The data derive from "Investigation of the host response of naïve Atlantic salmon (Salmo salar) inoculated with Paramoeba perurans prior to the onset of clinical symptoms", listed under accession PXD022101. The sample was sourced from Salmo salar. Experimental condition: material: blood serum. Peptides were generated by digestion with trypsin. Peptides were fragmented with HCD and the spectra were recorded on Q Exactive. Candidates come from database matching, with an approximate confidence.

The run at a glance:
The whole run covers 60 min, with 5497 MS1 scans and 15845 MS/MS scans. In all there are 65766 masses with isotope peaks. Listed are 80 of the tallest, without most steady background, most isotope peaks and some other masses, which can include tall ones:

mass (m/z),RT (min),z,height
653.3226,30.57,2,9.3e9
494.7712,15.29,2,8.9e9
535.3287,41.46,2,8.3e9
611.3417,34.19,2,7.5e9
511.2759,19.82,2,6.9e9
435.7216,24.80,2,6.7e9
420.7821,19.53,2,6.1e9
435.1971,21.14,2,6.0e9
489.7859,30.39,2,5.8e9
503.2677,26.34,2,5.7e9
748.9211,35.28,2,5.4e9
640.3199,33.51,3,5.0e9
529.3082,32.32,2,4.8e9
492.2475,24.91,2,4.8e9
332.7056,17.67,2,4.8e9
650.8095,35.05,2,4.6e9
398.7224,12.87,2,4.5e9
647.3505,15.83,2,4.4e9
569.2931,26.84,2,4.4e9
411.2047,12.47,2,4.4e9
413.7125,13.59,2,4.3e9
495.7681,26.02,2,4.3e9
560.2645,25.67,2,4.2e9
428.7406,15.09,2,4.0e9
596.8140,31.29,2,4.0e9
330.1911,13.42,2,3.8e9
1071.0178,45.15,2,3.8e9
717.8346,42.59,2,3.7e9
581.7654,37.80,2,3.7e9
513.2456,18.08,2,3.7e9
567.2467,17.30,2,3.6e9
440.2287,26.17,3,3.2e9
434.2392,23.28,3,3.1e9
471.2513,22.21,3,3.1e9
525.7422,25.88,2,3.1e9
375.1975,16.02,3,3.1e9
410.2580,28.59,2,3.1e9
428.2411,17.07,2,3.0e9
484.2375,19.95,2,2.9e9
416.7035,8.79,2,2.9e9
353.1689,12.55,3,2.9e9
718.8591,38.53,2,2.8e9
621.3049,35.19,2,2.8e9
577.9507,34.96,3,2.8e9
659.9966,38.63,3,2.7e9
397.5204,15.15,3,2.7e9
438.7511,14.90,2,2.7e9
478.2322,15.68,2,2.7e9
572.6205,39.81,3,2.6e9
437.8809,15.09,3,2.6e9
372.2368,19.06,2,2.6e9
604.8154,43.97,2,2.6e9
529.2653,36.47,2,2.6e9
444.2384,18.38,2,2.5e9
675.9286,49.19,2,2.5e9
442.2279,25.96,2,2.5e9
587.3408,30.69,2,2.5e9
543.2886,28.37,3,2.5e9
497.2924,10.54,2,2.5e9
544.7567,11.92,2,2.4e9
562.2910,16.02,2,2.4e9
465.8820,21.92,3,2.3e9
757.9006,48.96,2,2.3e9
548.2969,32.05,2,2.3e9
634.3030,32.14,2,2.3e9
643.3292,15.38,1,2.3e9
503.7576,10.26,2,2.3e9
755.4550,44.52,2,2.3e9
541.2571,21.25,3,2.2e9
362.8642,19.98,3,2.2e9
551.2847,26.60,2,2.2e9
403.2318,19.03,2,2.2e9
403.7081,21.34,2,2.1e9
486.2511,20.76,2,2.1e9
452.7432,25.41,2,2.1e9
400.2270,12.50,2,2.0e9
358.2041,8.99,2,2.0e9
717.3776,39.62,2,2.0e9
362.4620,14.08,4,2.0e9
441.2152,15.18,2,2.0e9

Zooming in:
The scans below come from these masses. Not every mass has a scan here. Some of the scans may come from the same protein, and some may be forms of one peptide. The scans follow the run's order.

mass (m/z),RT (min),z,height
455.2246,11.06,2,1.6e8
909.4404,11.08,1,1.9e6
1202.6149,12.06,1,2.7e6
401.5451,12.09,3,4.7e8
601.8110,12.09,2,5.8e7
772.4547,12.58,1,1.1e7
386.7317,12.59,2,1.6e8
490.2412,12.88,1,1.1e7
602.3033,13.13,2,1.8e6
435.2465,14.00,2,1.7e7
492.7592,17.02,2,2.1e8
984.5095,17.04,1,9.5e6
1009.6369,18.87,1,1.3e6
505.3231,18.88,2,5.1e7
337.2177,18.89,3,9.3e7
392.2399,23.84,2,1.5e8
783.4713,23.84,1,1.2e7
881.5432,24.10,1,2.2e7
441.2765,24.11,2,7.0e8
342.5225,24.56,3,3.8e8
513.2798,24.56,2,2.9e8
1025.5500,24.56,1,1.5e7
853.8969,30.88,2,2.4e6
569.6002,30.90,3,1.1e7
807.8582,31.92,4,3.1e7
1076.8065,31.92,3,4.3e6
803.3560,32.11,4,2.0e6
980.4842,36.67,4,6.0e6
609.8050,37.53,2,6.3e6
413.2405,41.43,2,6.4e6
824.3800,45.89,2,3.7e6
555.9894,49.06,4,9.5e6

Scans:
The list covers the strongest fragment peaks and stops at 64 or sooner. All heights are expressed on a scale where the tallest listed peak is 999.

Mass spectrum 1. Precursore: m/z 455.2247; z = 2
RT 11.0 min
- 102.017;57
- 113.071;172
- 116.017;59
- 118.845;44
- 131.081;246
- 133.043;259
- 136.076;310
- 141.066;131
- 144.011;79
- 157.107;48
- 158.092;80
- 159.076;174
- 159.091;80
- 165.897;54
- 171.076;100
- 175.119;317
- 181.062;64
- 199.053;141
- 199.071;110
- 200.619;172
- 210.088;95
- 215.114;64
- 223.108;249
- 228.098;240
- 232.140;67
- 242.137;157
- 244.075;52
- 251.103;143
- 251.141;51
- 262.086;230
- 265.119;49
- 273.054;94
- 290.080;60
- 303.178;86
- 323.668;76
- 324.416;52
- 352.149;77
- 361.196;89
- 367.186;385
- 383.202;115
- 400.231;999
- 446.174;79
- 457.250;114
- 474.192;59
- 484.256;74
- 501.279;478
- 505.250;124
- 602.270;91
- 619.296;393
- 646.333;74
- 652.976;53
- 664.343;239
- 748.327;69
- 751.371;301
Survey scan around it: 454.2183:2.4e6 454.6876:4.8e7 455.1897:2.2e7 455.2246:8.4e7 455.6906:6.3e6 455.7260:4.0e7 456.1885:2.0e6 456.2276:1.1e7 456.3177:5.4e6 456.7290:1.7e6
Fragment ions: y1+ +R = 175.119, y2+ +G = 232.140, y3+ +A = 303.178, y4+ +P = 400.231, y4++ = 200.619, y5+ +T = 501.279, y5++ = 251.141, y6+ +Y = 664.343, y7+ +S = 751.371, b2+ +GT = 159.076, y1-H2O+ = 157.107, y1-NH3+ = 158.092, y2-NH3+ = 215.114, y4-NH3+ = 383.202, y5-NH3+ = 484.256, y5-H2O++ = 242.137, y6-H2O+ = 646.333, y6-H2O++ = 323.668, y7-H2O++ = 367.186, b2-H2O+ = 141.066, b3-H2O+ = 228.098, a2+ = 131.081, internal SY-CO = 223.108, internal SY = 251.103, internal YT = 265.119, internal TSY = 352.149, Y immonium = 136.076
Peptide: GTSYTPAGR
Reliability: 99%
Source protein: Complement factor H (LOC106595673, A0ABM3CBC1)

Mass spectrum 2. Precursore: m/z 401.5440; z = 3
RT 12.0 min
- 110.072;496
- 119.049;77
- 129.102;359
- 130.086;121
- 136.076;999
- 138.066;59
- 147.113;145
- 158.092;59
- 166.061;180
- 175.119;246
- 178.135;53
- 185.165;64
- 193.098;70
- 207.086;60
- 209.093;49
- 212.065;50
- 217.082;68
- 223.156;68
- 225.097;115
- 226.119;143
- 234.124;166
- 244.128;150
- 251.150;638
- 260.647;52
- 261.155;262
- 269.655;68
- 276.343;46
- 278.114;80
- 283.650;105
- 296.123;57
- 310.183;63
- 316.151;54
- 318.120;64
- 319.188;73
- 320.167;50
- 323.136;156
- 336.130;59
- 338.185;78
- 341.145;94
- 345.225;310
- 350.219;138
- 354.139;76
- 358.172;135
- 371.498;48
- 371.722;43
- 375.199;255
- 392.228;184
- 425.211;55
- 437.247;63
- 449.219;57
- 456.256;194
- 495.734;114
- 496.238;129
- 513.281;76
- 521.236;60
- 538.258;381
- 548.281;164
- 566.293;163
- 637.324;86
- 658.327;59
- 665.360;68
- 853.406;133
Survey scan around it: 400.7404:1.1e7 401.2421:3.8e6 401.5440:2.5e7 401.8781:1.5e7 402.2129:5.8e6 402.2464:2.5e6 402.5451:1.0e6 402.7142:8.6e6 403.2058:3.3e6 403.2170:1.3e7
Fragment ions: y1+ +K = 147.113, y2+ +N = 261.155, y3+ +N = 375.199, y4+ +Y = 538.258, y5+ +V = 637.324, y7+ +SE = 853.406, y8++ +H = 495.734, b3+ +VLH = 350.219, b4+ +S = 437.247, b5+ +E = 566.293, b5++ = 283.650, b6+ +V = 665.360, y1-H2O+ = 129.102, y1-NH3+ = 130.086, y2-NH3+ = 244.128, y3-NH3+ = 358.172, y4-NH3+ = 521.236, b5-H2O+ = 548.281, a2+ = 185.165, internal HS-H2O = 207.086, internal SE = 217.082, internal LH-CO = 223.156, internal HS = 225.097, internal LH = 251.150, internal YN = 278.114, internal SEV = 316.151, internal HSE-H2O = 336.130, internal HSE = 354.139, H immonium = 110.072, Y immonium = 136.076, y8++ 13C = 496.238
Peptide: VLHSEVYNNK
Reliability: 99%
Source protein: Complement factor H (LOC106595673, A0ABM3CBC1)

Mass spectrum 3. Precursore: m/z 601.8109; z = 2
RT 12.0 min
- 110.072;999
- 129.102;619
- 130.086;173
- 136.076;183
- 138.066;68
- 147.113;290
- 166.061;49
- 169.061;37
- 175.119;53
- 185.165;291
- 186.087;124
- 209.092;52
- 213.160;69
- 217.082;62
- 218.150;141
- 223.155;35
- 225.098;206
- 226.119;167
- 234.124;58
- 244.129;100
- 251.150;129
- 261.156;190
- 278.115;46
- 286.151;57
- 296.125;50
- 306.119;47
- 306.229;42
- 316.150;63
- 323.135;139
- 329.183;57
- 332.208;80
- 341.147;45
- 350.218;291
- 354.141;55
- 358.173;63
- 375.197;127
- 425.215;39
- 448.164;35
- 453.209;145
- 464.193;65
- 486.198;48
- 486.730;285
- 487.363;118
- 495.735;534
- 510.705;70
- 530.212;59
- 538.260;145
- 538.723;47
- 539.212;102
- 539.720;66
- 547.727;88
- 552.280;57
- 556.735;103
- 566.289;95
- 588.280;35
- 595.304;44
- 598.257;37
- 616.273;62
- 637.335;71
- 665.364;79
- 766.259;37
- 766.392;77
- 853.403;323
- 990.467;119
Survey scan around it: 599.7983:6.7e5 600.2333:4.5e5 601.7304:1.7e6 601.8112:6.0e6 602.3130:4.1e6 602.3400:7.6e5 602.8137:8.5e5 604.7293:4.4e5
The same neutral mass as scan 2, at another charge and at about the same time. Recurring here: scan 2's b6+, y1+, y2+, y3+, y4+, y5+, y7+ and y8++.
Fragment ions: y1+ +K = 147.113, y2+ +N = 261.156, y3+ +N = 375.197, y4+ +Y = 538.260, y5+ +V = 637.335, y7+ +SE = 853.403, y8+ +H = 990.467, y8++ = 495.735, y9++ +L = 552.280, b2+ +VL = 213.160, b3+ +H = 350.218, b5+ +SE = 566.289, b6+ +V = 665.364, y1-H2O+ = 129.102, y1-NH3+ = 130.086, y2-NH3+ = 244.129, y3-NH3+ = 358.173, y8-H2O++ = 486.730, b3-H2O+ = 332.208, a2+ = 185.165, internal SE = 217.082, internal LH-CO = 223.155, internal HS = 225.098, internal LH = 251.150, internal YN = 278.115, internal SEV = 316.150, internal HSE = 354.141, internal HSEV = 453.209, H immonium = 110.072, Y immonium = 136.076
Peptide: VLHSEVYNNK
Reliability: 99%
Source protein: Complement factor H (LOC106595673, A0ABM3CBC1)

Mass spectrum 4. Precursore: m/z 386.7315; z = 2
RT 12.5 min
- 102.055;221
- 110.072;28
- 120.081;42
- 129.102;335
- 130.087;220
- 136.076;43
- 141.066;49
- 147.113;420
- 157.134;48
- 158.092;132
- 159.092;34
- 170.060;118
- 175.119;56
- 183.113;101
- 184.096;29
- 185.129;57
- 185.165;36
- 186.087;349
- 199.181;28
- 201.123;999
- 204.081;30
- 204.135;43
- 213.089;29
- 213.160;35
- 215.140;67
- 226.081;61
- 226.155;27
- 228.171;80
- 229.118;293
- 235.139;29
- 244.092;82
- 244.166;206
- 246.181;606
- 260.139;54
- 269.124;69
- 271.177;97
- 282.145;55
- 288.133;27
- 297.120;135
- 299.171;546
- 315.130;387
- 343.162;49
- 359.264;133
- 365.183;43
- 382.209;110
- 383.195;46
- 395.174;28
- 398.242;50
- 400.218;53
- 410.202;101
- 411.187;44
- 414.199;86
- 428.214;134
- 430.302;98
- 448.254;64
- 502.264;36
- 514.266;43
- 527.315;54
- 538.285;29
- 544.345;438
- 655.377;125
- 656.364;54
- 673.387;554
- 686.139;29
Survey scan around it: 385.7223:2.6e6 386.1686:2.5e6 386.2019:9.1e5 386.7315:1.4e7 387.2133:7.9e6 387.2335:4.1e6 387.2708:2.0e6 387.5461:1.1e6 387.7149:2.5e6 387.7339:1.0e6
Fragment ions: y1+ +K = 147.113, y2+ +V = 246.181, y3+ +I = 359.264, y4+ +A = 430.302, y5+ +N = 544.345, y6+ +E = 673.387, b2+ +VE = 229.118, b3+ +N = 343.162, b4+ +A = 414.199, y1-H2O+ = 129.102, y1-NH3+ = 130.087, y2-H2O+ = 228.171, y5-NH3+ = 527.315, y6-H2O+ = 655.377, y6-NH3+ = 656.364, a2+ = 201.123, internal AI-CO = 157.134, internal NA-CO = 158.092, internal AI = 185.129, internal IV-CO = 185.165, internal NA = 186.087, internal IV = 213.160, internal EN-H2O = 226.081, internal EN = 244.092, internal ENA-H2O = 297.120, internal NAI = 299.171, internal ENA = 315.130, internal NAIV = 398.242, internal ENAI = 428.214, E immonium = 102.055
Peptide: VENAIVK
Reliability: 99%
Source protein: Complement factor H (LOC106595673, A0ABM3CBC1)

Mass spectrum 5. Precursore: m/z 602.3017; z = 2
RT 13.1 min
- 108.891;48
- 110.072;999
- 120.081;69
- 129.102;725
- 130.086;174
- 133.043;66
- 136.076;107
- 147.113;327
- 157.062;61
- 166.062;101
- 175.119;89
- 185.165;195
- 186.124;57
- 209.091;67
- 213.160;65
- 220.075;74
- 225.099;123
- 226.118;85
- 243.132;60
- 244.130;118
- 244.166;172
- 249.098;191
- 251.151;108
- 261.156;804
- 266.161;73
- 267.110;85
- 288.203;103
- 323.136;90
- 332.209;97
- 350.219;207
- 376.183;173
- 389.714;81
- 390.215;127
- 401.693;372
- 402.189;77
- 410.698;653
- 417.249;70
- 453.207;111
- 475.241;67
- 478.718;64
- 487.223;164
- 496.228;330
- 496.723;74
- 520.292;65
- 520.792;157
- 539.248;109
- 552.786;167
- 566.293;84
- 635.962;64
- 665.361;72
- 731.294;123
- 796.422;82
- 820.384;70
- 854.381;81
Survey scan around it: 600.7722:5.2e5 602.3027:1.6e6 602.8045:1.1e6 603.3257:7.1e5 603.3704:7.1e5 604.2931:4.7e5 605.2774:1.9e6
Relative to scan 2, this peptide measures about 0.98 Da heavier. The peaks in common include scan 2's b3+, b5+, b6+, y1+ and y2+. Moved by the same mass, divided by the ion's charge: that scan's y3+ to 376.183, y4+ to 539.248, y7+ to 854.381, y8++ to 496.228.
Fragment ions: y1+ +K = 147.113, y2+ +N = 261.156, y3+ +N[Deamidated] = 376.183, y4+ +Y = 539.248, y7+ +SEV = 854.381, y8++ +H = 496.228, b2+ +VL = 213.160, b3+ +H = 350.219, b5+ +SE = 566.293, b6+ +V = 665.361, y1-H2O+ = 129.102, y1-NH3+ = 130.086, y2-NH3+ = 244.130, y8-H2O++ = 487.223, b3-H2O+ = 332.209, a2+ = 185.165, internal HS = 225.099, internal LH = 251.151, internal HSEV = 453.207, H immonium = 110.072, Y immonium = 136.076
Peptide: VLHSEVYN[Deamidated]NK
Reliability: 95%
Source protein: Complement factor H (LOC106595673, A0ABM3CBC1)

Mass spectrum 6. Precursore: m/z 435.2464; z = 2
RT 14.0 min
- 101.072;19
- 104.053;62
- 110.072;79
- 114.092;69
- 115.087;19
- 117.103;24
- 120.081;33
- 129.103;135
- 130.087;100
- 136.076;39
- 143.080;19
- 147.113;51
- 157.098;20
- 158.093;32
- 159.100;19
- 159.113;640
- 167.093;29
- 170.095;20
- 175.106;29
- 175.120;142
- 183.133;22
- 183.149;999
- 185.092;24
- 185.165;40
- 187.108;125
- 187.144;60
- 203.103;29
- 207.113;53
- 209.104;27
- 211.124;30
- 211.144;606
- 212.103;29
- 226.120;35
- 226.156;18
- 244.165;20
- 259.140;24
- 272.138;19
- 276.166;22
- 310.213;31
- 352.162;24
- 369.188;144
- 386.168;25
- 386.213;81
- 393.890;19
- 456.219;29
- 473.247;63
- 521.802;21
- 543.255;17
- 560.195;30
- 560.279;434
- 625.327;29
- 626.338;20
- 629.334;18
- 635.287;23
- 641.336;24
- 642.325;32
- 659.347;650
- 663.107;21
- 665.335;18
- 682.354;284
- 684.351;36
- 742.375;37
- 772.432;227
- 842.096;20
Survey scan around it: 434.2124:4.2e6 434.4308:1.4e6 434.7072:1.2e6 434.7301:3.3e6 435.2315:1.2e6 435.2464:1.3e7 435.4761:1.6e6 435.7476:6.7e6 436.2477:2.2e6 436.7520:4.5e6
Fragment ions: y1+ +R = 175.120, y3+ +PN = 386.213, y4+ +S = 473.247, y5+ +S = 560.279, y6+ +V = 659.347, y7+ +L = 772.432, b2+ +PL = 211.144, b3+ +V = 310.213, y1-NH3+ = 158.093, y2-NH3+ = 272.138, y3-NH3+ = 369.188, y4-NH3+ = 456.219, y5-NH3+ = 543.255, y6-H2O+ = 641.336, y6-NH3+ = 642.325, a2+ = 183.149, internal SP-CO = 157.098, internal VS-CO = 159.113, internal SP = 185.092, internal VS = 187.108, internal PN = 212.103, internal SSPN = 386.168
Peptide: PLVSSPNR
Reliability: 99%
Source protein: Complement factor H (LOC106595673, A0ABM3CBC1)

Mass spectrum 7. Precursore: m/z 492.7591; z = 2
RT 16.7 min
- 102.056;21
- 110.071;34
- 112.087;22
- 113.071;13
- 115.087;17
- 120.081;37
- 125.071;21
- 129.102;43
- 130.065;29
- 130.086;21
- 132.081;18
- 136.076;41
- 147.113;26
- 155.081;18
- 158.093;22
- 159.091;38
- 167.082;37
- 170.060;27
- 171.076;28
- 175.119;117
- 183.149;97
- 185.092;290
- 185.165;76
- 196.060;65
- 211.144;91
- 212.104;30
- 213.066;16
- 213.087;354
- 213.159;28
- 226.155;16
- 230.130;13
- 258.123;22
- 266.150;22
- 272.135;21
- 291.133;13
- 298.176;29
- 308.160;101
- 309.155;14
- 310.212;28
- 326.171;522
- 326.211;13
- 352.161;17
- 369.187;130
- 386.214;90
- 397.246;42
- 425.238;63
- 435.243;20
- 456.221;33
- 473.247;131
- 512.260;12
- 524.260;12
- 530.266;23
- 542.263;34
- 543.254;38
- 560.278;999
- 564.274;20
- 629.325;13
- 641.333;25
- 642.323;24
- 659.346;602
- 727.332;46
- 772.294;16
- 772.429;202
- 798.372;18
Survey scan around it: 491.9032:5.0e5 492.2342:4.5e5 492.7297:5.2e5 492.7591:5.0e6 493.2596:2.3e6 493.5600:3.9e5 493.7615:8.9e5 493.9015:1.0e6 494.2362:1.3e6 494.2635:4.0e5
Relative to scan 6, the neutral mass is about 115.03 Da heavier. The peaks in common include scan 6's y1+, y3+, y4+, y5+, y6+ and y7+. Shifted by that mass: scan 6's b2+ to 326.171 (b3+ here), b3+ to 425.238 (b4+ here).
Fragment ions: y1+ +R = 175.119, y3+ +PN = 386.214, y4+ +S = 473.247, y5+ +S = 560.278, y6+ +V = 659.346, y7+ +L = 772.429, y8++ +P = 435.243, b2+ +DP = 213.087, b3+ +L = 326.171, b4+ +V = 425.238, y1-NH3+ = 158.093, y2-NH3+ = 272.135, y3-NH3+ = 369.187, y4-NH3+ = 456.221, y5-H2O+ = 542.263, y5-NH3+ = 543.254, y6-H2O+ = 641.333, y6-NH3+ = 642.323, b3-H2O+ = 308.160, a2+ = 185.092, a3+ = 298.176, a4+ = 397.246, internal PL-CO = 183.149, internal LV-CO = 185.165, internal PL = 211.144, internal PN = 212.104, internal LV = 213.159, internal PLV = 310.212, R-NH3 immonium = 112.087
Peptide: DPLVSSPNR
Reliability: 99%
Source protein: Complement factor H (LOC106595673, A0ABM3CBC1)

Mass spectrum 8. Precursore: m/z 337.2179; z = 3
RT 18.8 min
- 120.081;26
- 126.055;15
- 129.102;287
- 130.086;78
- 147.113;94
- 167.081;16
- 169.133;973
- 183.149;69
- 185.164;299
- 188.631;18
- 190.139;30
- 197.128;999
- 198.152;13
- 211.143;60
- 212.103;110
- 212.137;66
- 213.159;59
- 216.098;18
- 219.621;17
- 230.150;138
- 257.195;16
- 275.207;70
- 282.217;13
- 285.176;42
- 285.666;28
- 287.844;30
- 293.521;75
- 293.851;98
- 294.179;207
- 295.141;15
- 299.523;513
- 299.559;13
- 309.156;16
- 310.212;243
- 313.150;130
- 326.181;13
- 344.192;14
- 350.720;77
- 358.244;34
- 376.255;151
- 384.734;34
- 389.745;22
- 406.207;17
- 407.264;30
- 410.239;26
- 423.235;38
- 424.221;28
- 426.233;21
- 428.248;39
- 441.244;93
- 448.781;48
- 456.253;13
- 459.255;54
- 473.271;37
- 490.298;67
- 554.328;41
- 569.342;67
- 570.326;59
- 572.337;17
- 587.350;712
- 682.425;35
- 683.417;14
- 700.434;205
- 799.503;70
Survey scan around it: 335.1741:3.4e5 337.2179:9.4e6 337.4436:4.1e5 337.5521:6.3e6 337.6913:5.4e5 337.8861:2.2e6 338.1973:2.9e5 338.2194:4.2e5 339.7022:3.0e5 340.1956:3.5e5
Fragment ions: y1+ +K = 147.113, y2+ +K = 275.207, y3+ +T = 376.255, y3++ = 188.631, y4+ +N = 490.298, y5+ +P = 587.350, y5++ = 294.179, y6+ +I = 700.434, y6++ = 350.720, y7+ +V = 799.503, y8++ +P = 448.781, y8+++ = 299.523, b2+ +IP = 211.143, b3+ +V = 310.212, y1-H2O+ = 129.102, y1-NH3+ = 130.086, y2-H2O+ = 257.195, y3-H2O+ = 358.244, y4-NH3+ = 473.271, y5-H2O+ = 569.342, y5-NH3+ = 570.326, y5-H2O++ = 285.176, y5-NH3++ = 285.666, y6-H2O+ = 682.425, a2+ = 183.149, a3+ = 282.217, internal PNT-H2O = 295.141, internal PNT = 313.150, internal NTK-H2O = 326.181, internal NTK = 344.192, internal PVIP = 407.264, internal IPNT = 426.233, internal PNTK = 441.244
Peptide: IPVIPNTKK
Reliability: 99%
Source protein: Complement factor H (LOC106595673, A0ABM3CBC1)

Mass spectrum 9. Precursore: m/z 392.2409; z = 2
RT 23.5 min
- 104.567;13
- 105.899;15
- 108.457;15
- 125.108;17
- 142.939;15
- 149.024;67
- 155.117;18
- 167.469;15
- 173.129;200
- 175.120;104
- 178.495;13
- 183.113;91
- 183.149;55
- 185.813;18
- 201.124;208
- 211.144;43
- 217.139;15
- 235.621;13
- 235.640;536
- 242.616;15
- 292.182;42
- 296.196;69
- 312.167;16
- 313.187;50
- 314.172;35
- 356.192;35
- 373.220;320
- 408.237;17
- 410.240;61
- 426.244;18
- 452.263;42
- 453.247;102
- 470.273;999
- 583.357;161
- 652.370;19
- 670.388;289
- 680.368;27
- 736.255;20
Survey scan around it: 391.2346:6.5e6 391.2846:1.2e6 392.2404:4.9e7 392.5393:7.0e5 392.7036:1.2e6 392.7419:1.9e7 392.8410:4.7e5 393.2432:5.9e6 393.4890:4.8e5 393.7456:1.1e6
Fragment ions: y1+ +R = 175.120, y3+ +PT = 373.220, y4+ +P = 470.273, y4++ = 235.640, y5+ +L = 583.357, y5++ = 292.182, y6+ +S = 670.388, b2+ +LS = 201.124, y3-NH3+ = 356.192, y4-H2O+ = 452.263, y4-NH3+ = 453.247, b2-H2O+ = 183.113, b3-H2O+ = 296.196, a2+ = 173.129, internal LP-CO = 183.149, internal LP = 211.144
Peptide: LSLPPTR
Reliability: 99%
Source protein: Complement factor H (LOC106595673, A0ABM3CBC1)

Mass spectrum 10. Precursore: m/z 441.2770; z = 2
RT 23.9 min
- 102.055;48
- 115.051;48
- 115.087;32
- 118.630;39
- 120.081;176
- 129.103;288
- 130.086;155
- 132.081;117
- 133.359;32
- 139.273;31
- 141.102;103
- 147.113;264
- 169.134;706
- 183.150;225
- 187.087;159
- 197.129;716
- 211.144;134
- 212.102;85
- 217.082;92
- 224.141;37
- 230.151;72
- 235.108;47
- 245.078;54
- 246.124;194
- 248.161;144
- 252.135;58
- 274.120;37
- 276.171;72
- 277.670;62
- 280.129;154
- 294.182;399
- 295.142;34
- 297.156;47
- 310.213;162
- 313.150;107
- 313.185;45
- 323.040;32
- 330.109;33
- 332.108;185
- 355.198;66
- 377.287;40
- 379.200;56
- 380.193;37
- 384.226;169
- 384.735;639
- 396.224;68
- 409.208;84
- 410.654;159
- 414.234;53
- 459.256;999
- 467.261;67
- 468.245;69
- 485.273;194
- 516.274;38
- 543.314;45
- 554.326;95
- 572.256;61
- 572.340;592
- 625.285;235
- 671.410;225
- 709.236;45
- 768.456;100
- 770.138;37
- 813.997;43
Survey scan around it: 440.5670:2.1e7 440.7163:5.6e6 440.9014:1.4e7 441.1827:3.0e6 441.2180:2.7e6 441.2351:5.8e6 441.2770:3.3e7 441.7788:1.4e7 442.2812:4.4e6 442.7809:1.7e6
Against scan 8, the neutral mass is about 128.09 Da lighter. Shared peaks include scan 8's b2+, b3+ and y1+. Moved by the same mass, divided by the ion's charge: that scan's y3+ to 248.161 (y2+ here), y5+ to 459.256 (y4+ here), y6+ to 572.340 (y5+ here), y7+ to 671.410 (y6+ here), y8++ to 384.735 (y7++ here).
Fragment ions: y1+ +K = 147.113, y2+ +T = 248.161, y4+ +PN = 459.256, y5+ +I = 572.340, y6+ +V = 671.410, y7+ +P = 768.456, y7++ = 384.735, b2+ +IP = 211.144, b3+ +V = 310.213, y1-H2O+ = 129.103, y1-NH3+ = 130.086, y2-H2O+ = 230.151, y5-H2O+ = 554.326, y5-H2O++ = 277.670, a2+ = 183.150, internal PV-CO = 169.134, internal PV = 197.129, internal PN = 212.102, internal PNT-H2O = 295.142, internal PNT = 313.150
Peptide: IPVIPNTK
Reliability: 99%
Source protein: Complement factor H (LOC106595673, A0ABM3CBC1)

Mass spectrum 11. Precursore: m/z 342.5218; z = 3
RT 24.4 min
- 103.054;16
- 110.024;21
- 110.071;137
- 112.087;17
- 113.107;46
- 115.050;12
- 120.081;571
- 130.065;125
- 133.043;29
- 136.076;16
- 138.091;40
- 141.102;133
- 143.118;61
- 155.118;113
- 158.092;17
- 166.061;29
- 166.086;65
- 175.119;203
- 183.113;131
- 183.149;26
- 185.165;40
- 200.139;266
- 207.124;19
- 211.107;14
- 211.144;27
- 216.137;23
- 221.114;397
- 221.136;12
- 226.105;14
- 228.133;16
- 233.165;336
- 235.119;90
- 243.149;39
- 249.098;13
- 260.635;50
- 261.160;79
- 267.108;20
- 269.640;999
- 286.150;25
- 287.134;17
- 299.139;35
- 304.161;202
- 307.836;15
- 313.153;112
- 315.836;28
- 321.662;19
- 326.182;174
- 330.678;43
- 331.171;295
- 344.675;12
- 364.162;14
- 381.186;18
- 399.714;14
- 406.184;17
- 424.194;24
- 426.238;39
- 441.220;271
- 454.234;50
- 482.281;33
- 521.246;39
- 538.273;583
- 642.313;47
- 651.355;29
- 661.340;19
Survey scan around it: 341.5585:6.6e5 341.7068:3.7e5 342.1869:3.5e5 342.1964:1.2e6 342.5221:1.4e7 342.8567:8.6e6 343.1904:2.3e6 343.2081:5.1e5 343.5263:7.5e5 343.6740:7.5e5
Fragment ions: y1+ +R = 175.119, y2+ +E = 304.161, y3+ +H = 441.220, y3++ = 221.114, y4+ +P = 538.273, y4++ = 269.640, y5+ +L = 651.355, y5++ = 326.182, y6++ +F = 399.714, b2+ +NL = 228.133, y1-NH3+ = 158.092, y2-H2O+ = 286.150, y2-NH3+ = 287.134, y3-NH3+ = 424.194, y4-NH3+ = 521.246, y4-H2O++ = 260.635, b2-NH3+ = 211.107, a2+ = 200.139, internal LP-CO = 183.149, internal PH-CO = 207.124, internal LP = 211.144, internal LF-CO = 233.165, internal PH = 235.119, internal HE-H2O = 249.098, internal LF = 261.160, internal HE = 267.108, internal PHE = 364.162, H immonium = 110.071, R-NH3 immonium = 112.087, F immonium = 120.081
Peptide: NLFLPHER
Reliability: 99%
Source protein: Complement factor H (LOC106595673, A0ABM3CBC1)

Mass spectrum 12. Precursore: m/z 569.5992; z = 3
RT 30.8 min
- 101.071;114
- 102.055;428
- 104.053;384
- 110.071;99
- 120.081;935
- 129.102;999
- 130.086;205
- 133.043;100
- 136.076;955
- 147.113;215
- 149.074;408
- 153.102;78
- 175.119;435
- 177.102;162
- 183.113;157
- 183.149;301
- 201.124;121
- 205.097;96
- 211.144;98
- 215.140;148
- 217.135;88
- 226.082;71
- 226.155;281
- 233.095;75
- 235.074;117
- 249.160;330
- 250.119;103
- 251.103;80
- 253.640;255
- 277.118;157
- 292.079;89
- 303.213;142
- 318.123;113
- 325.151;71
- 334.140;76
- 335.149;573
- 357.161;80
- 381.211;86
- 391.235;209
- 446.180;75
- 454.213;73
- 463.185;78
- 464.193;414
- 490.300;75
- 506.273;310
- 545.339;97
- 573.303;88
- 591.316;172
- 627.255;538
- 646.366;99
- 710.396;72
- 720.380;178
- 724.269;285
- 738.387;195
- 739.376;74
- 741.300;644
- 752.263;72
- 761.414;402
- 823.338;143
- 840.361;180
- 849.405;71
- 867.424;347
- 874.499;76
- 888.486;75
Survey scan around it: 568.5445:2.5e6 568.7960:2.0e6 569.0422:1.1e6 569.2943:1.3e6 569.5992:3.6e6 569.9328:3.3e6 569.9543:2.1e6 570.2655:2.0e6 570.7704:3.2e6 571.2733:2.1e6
Fragment ions: y1+ +R = 175.119, y2+ +C[Carbamidomethyl] = 335.149, y3+ +E = 464.193, y4+ +Y = 627.255, y5+ +N = 741.300, y6+ +V = 840.361, b5+ = 591.316, b6+ +F = 738.387, b7+ +E = 867.424, y2-NH3+ = 318.123, y3-H2O+ = 446.180, y5-NH3+ = 724.269, y6-NH3+ = 823.338, b5-H2O+ = 573.303, b6-H2O+ = 720.380, internal GF-CO = 177.102, internal GF = 205.097, internal FE = 277.118, internal EGF = 334.140, internal EGFE = 463.185, E immonium = 102.055, F immonium = 120.081, C(cam) immonium = 133.043, Y immonium = 136.076
Peptide: KYIEGFEVNYEC[Carbamidomethyl]R
Reliability: 99%
Source protein: Complement factor H (LOC106595673, A0ABM3CBC1)

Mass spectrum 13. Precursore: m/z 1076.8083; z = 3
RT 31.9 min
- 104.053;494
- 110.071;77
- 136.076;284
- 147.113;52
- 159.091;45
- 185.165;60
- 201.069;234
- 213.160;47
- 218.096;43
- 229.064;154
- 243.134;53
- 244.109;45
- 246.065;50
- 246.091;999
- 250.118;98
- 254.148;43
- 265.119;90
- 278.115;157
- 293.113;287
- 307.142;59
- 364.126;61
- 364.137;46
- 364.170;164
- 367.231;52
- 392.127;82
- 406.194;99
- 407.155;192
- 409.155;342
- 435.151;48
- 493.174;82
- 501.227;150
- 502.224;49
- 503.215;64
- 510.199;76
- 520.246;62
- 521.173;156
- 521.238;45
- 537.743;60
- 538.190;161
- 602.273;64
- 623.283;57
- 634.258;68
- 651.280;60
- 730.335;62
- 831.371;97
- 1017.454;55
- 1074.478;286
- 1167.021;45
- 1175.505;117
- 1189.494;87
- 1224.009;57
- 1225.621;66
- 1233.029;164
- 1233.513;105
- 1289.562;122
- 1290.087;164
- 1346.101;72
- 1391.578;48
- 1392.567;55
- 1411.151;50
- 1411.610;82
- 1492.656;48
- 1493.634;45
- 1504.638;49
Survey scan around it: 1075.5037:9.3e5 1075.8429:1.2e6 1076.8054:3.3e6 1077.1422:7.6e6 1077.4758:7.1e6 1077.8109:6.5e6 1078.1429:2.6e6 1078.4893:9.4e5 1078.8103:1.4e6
Fragment ions: y1+ +K = 147.113, y2+ +C[Carbamidomethyl] = 307.142, y3+ +G = 364.170, y4+ +H = 501.227, y5+ +T = 602.273, y6+ +Q = 730.335, y7+ +T = 831.371, y8+ +W = 1017.454, y9+ +G = 1074.478, y9++ = 537.743, y10+ +N[Deamidated] = 1189.494, y12+ +TT = 1391.578, y21++ = 1175.505, y22++ +D = 1233.029, y23++ +L = 1289.562, y24++ +L = 1346.101, b2+ +MN = 246.091, b3+ +Y = 409.155, b4+ +E = 538.190, b5+ +L = 651.280, y21-NH3++ = 1167.021, y22-H2O++ = 1224.009, b2-NH3+ = 229.064, b3-NH3+ = 392.127, b4-NH3+ = 521.173, b5-NH3+ = 634.258, a2+ = 218.096, a4+ = 510.199, a5+ = 623.283, internal EL = 243.134, internal GW = 244.109, internal NY-CO = 250.118, internal YE-CO = 265.119, internal NY = 278.115, internal YE = 293.113, internal YEL = 406.194, internal NYE = 407.155, M immonium = 104.053, H immonium = 110.071, Y immonium = 136.076, W immonium = 159.091
Peptide: MNYELLDSNARPTATC[Carbamidomethyl]TTN[Deamidated]GWTQTHGC[Carbamidomethyl]K
Reliability: 98%
Source protein: Complement factor H (LOC106595673, A0ABM3CBC1)

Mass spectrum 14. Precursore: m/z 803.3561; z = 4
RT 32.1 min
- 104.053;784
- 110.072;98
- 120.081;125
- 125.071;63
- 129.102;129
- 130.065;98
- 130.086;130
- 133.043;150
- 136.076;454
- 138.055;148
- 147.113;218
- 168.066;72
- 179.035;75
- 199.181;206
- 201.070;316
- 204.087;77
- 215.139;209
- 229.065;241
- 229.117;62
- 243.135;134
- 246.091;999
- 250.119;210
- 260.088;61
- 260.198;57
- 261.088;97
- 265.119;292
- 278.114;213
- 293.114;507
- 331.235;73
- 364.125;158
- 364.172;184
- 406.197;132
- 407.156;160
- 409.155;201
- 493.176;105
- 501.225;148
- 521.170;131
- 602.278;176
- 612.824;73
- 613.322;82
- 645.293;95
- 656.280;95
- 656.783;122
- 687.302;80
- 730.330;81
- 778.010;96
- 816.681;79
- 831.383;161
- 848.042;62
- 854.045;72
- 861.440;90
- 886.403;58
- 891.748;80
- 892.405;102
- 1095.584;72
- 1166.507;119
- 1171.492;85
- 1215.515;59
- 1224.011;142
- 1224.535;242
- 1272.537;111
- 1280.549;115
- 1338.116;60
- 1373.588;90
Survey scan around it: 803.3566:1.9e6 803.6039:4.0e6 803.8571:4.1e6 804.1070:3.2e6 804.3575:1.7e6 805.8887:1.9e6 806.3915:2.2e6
Against scan 13, this peptide measures about 18.01 Da lighter. The peaks in common include that scan's b2+, b3+, y1+, y3+, y4+, y5+, y6+ and y7+. Shifted by that mass, divided by the ion's charge: scan 13's y10+ to 1171.492, y12+ to 1373.588, y21++ to 1166.507, y22++ to 1224.011, y23++ to 1280.549.
Fragment ions: y1+ +K = 147.113, y3+ +GC[Carbamidomethyl] = 364.172, y4+ +H = 501.225, y5+ +T = 602.278, y6+ +Q = 730.330, y7+ +T = 831.383, y10+ +N[Ammonia-loss]GW = 1171.492, y11+ +T = 1272.537, y12+ +T = 1373.588, y12++ = 687.302, y21++ = 1166.507, y21+++ = 778.010, y22++ +D = 1224.011, y23++ +L = 1280.549, y23+++ = 854.045, y24+++ +L = 891.748, b2+ +MN = 246.091, b3+ +Y = 409.155, y1-H2O+ = 129.102, y1-NH3+ = 130.086, y22-NH3++ = 1215.515, b2-NH3+ = 229.065, b4-NH3+ = 521.170, b11-H2O++ = 645.293, internal EL-CO = 215.139, internal LD = 229.117, internal EL = 243.135, internal NY-CO = 250.119, internal YE-CO = 265.119, internal NY = 278.114, internal YE = 293.114, internal YEL = 406.197, internal NYE = 407.156, M immonium = 104.053, H immonium = 110.072, C(cam) immonium = 133.043, Y immonium = 136.076
Peptide: MNYELLDSNARPTATC[Carbamidomethyl]TTN[Ammonia-loss]GWTQTHGC[Carbamidomethyl]K
Reliability: 70%
Source protein: Complement factor H (LOC106595673, A0ABM3CBC1), if the peptide is right

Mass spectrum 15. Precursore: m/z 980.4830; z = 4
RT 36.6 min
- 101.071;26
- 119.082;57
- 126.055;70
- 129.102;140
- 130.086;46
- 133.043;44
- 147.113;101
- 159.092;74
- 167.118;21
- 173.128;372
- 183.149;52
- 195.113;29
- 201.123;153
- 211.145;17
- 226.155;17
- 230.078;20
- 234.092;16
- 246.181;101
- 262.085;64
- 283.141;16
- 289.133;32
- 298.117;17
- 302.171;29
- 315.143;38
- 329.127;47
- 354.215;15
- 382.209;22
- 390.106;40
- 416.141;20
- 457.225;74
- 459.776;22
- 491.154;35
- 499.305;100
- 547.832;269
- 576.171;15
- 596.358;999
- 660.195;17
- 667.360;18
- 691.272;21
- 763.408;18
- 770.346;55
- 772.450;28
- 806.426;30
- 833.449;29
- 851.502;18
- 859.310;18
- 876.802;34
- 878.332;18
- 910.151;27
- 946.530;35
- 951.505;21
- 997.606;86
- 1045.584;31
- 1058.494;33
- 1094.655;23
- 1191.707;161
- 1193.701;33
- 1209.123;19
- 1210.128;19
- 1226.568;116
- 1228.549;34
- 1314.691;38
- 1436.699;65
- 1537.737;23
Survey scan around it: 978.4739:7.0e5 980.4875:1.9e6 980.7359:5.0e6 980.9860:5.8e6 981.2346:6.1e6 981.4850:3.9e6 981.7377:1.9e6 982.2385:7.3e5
Fragment ions: y1+ +K = 147.113, y2+ +V = 246.181, y7+ = 772.450, y9+ +PK = 997.606, y9++ = 499.305, y10+ +P = 1094.655, y10++ = 547.832, y11+ +P = 1191.707, y11++ = 596.358, y22+++ = 806.426, y25+++ +TPL = 910.151, b2+ +TV = 201.123, b3+ +T = 302.171, b6+ +C[Carbamidomethyl]ND = 691.272, y1-H2O+ = 129.102, y1-NH3+ = 130.086, a2+ = 173.128, internal PP-CO = 167.118, internal PL-CO = 183.149, internal PP = 195.113, internal PL = 211.145, internal KP = 226.155, internal ND = 230.078, internal TC[Carbamidomethyl]-CO = 234.092, internal TC[Carbamidomethyl] = 262.085, internal PQG = 283.141, internal C[Carbamidomethyl]K = 289.133, internal WQ = 315.143, internal PAC[Carbamidomethyl] = 329.127, internal KPQ = 354.215, internal PQGV = 382.209, internal C[Carbamidomethyl]ND = 390.106, internal NDGE = 416.141, internal PAC[Carbamidomethyl]K = 457.225, internal TC[Carbamidomethyl]ND = 491.154, internal PLPAC[Carbamidomethyl]K = 667.360, Q immonium = 101.071, C(cam) immonium = 133.043, W immonium = 159.092
Peptide: TVTC[Carbamidomethyl]NDGEWQTPLPAC[Carbamidomethyl]KPQGVIC[Carbamidomethyl]DPPPKVENAIVK
Reliability: 90%
Source protein: Complement factor H (LOC106595673, A0ABM3CBC1)

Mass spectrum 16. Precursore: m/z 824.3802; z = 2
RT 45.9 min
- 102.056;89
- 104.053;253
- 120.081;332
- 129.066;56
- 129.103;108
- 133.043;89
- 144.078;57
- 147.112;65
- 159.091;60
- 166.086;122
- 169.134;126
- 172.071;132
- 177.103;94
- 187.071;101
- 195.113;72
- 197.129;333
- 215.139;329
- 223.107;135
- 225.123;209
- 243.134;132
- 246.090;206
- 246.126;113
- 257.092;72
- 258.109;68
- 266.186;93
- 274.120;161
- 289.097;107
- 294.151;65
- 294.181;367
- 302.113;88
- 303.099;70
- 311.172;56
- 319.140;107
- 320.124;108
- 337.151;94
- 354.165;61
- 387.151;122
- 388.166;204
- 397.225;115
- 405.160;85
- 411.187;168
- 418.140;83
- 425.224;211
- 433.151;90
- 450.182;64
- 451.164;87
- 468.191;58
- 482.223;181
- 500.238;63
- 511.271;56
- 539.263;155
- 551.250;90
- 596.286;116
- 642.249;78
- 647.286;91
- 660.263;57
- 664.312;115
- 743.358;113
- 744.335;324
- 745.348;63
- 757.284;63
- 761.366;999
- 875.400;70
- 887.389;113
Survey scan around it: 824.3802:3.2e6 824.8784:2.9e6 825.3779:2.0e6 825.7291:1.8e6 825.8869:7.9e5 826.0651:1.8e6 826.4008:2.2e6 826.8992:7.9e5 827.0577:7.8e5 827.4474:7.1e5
Fragment ions: y1+ +F = 166.086, y2+ +G = 223.107, y3+ +N = 337.151, y4+ +M = 468.191, y6+ +PV = 664.312, y7+ +P = 761.366, y8+ +N = 875.400, b2+ +EI = 243.134, b5+ +EGA = 500.238, b6+ +C[Carbamidomethyl] = 660.263, b8+ +IN = 887.389, y3-H2O+ = 319.140, y3-NH3+ = 320.124, y4-H2O+ = 450.182, y4-NH3+ = 451.164, y6-NH3+ = 647.286, y7-NH3+ = 744.335, b2-H2O+ = 225.123, b3-H2O+ = 354.165, b4-H2O+ = 411.187, b5-H2O+ = 482.223, b6-H2O+ = 642.249, a1+ = 102.056, a2+ = 215.139, internal GA = 129.066, internal NG-CO = 144.078, internal PV-CO = 169.134, internal NG = 172.071, internal EG = 187.071, internal PP = 195.113, internal PV = 197.129, internal MN = 246.090, internal C[Carbamidomethyl]I-CO = 246.126, internal EGA = 258.109, internal C[Carbamidomethyl]I = 274.120, internal GAC[Carbamidomethyl] = 289.097, internal PPV = 294.181, internal C[Carbamidomethyl]IN = 388.166, internal EGAC[Carbamidomethyl] = 418.140, internal PPVM = 425.224, internal PPVMN = 539.263, internal PPVMNG = 596.286, M immonium = 104.053, F immonium = 120.081, C(cam) immonium = 133.043
Peptide: EIEGAC[Carbamidomethyl]INPPVMNGF
Reliability: 99%
Source protein: Complement factor H (LOC106595673, A0ABM3CBC1)

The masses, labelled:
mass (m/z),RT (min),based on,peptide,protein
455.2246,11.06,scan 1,GTSYTPAGR,Complement factor H (A0ABM3CBC1)
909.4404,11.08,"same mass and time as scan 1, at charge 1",GTSYTPAGR,Complement factor H (A0ABM3CBC1)
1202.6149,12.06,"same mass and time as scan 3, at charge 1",VLHSEVYNNK,Complement factor H (A0ABM3CBC1)
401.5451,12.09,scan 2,VLHSEVYNNK,Complement factor H (A0ABM3CBC1)
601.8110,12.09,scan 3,VLHSEVYNNK,Complement factor H (A0ABM3CBC1)
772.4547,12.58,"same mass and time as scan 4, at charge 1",VENAIVK,Complement factor H (A0ABM3CBC1)
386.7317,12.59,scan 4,VENAIVK,Complement factor H (A0ABM3CBC1)
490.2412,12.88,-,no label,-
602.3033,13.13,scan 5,VLHSEVYN[Deamidated]NK,Complement factor H (A0ABM3CBC1)
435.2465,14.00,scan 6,PLVSSPNR,Complement factor H (A0ABM3CBC1)
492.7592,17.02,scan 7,DPLVSSPNR,Complement factor H (A0ABM3CBC1)
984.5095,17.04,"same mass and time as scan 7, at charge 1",DPLVSSPNR,Complement factor H (A0ABM3CBC1)
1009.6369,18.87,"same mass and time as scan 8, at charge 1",IPVIPNTKK,Complement factor H (A0ABM3CBC1)
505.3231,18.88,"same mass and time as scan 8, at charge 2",IPVIPNTKK,Complement factor H (A0ABM3CBC1)
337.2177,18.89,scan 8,IPVIPNTKK,Complement factor H (A0ABM3CBC1)
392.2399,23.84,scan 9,LSLPPTR,Complement factor H (A0ABM3CBC1)
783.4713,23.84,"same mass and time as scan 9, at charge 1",LSLPPTR,Complement factor H (A0ABM3CBC1)
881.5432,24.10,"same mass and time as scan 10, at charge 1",IPVIPNTK,Complement factor H (A0ABM3CBC1)
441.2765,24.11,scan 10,IPVIPNTK,Complement factor H (A0ABM3CBC1)
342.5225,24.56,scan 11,NLFLPHER,Complement factor H (A0ABM3CBC1)
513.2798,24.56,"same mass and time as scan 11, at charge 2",NLFLPHER,Complement factor H (A0ABM3CBC1)
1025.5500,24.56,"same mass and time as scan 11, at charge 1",NLFLPHER,Complement factor H (A0ABM3CBC1)
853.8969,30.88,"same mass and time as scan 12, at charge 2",KYIEGFEVNYEC[Carbamidomethyl]R,Complement factor H (A0ABM3CBC1)
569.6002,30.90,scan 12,KYIEGFEVNYEC[Carbamidomethyl]R,Complement factor H (A0ABM3CBC1)
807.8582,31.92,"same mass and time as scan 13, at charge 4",MNYELLDSNARPTATC[Carbamidomethyl]TTN[Deamidated]GWTQTHGC[Carbamidomethyl]K,Complement factor H (A0ABM3CBC1)
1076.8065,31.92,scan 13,MNYELLDSNARPTATC[Carbamidomethyl]TTN[Deamidated]GWTQTHGC[Carbamidomethyl]K,Complement factor H (A0ABM3CBC1)
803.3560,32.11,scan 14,MNYELLDSNARPTATC[Carbamidomethyl]TTN[Ammonia-loss]GWTQTHGC[Carbamidomethyl]K (uncertain),"Complement factor H (A0ABM3CBC1), if the peptide is right"
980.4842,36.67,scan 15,TVTC[Carbamidomethyl]NDGEWQTPLPAC[Carbamidomethyl]KPQGVIC[Carbamidomethyl]DPPPKVENAIVK,Complement factor H (A0ABM3CBC1)
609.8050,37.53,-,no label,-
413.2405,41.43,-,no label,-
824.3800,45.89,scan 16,EIEGAC[Carbamidomethyl]INPPVMNGF,Complement factor H (A0ABM3CBC1)
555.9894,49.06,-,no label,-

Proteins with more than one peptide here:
- Scans 1, 2, 3, 4, 5, 6, 7, 8, 9, 10, 11, 12, 13, 15 and 16: 13 peptides of Complement factor H (LOC106595673, A0ABM3CBC1). These scans cover residues 273-296, 341-349, 424-466, 523-541, 558-592 and 598-610 of its 825 residues. Scan 14 may belong here too.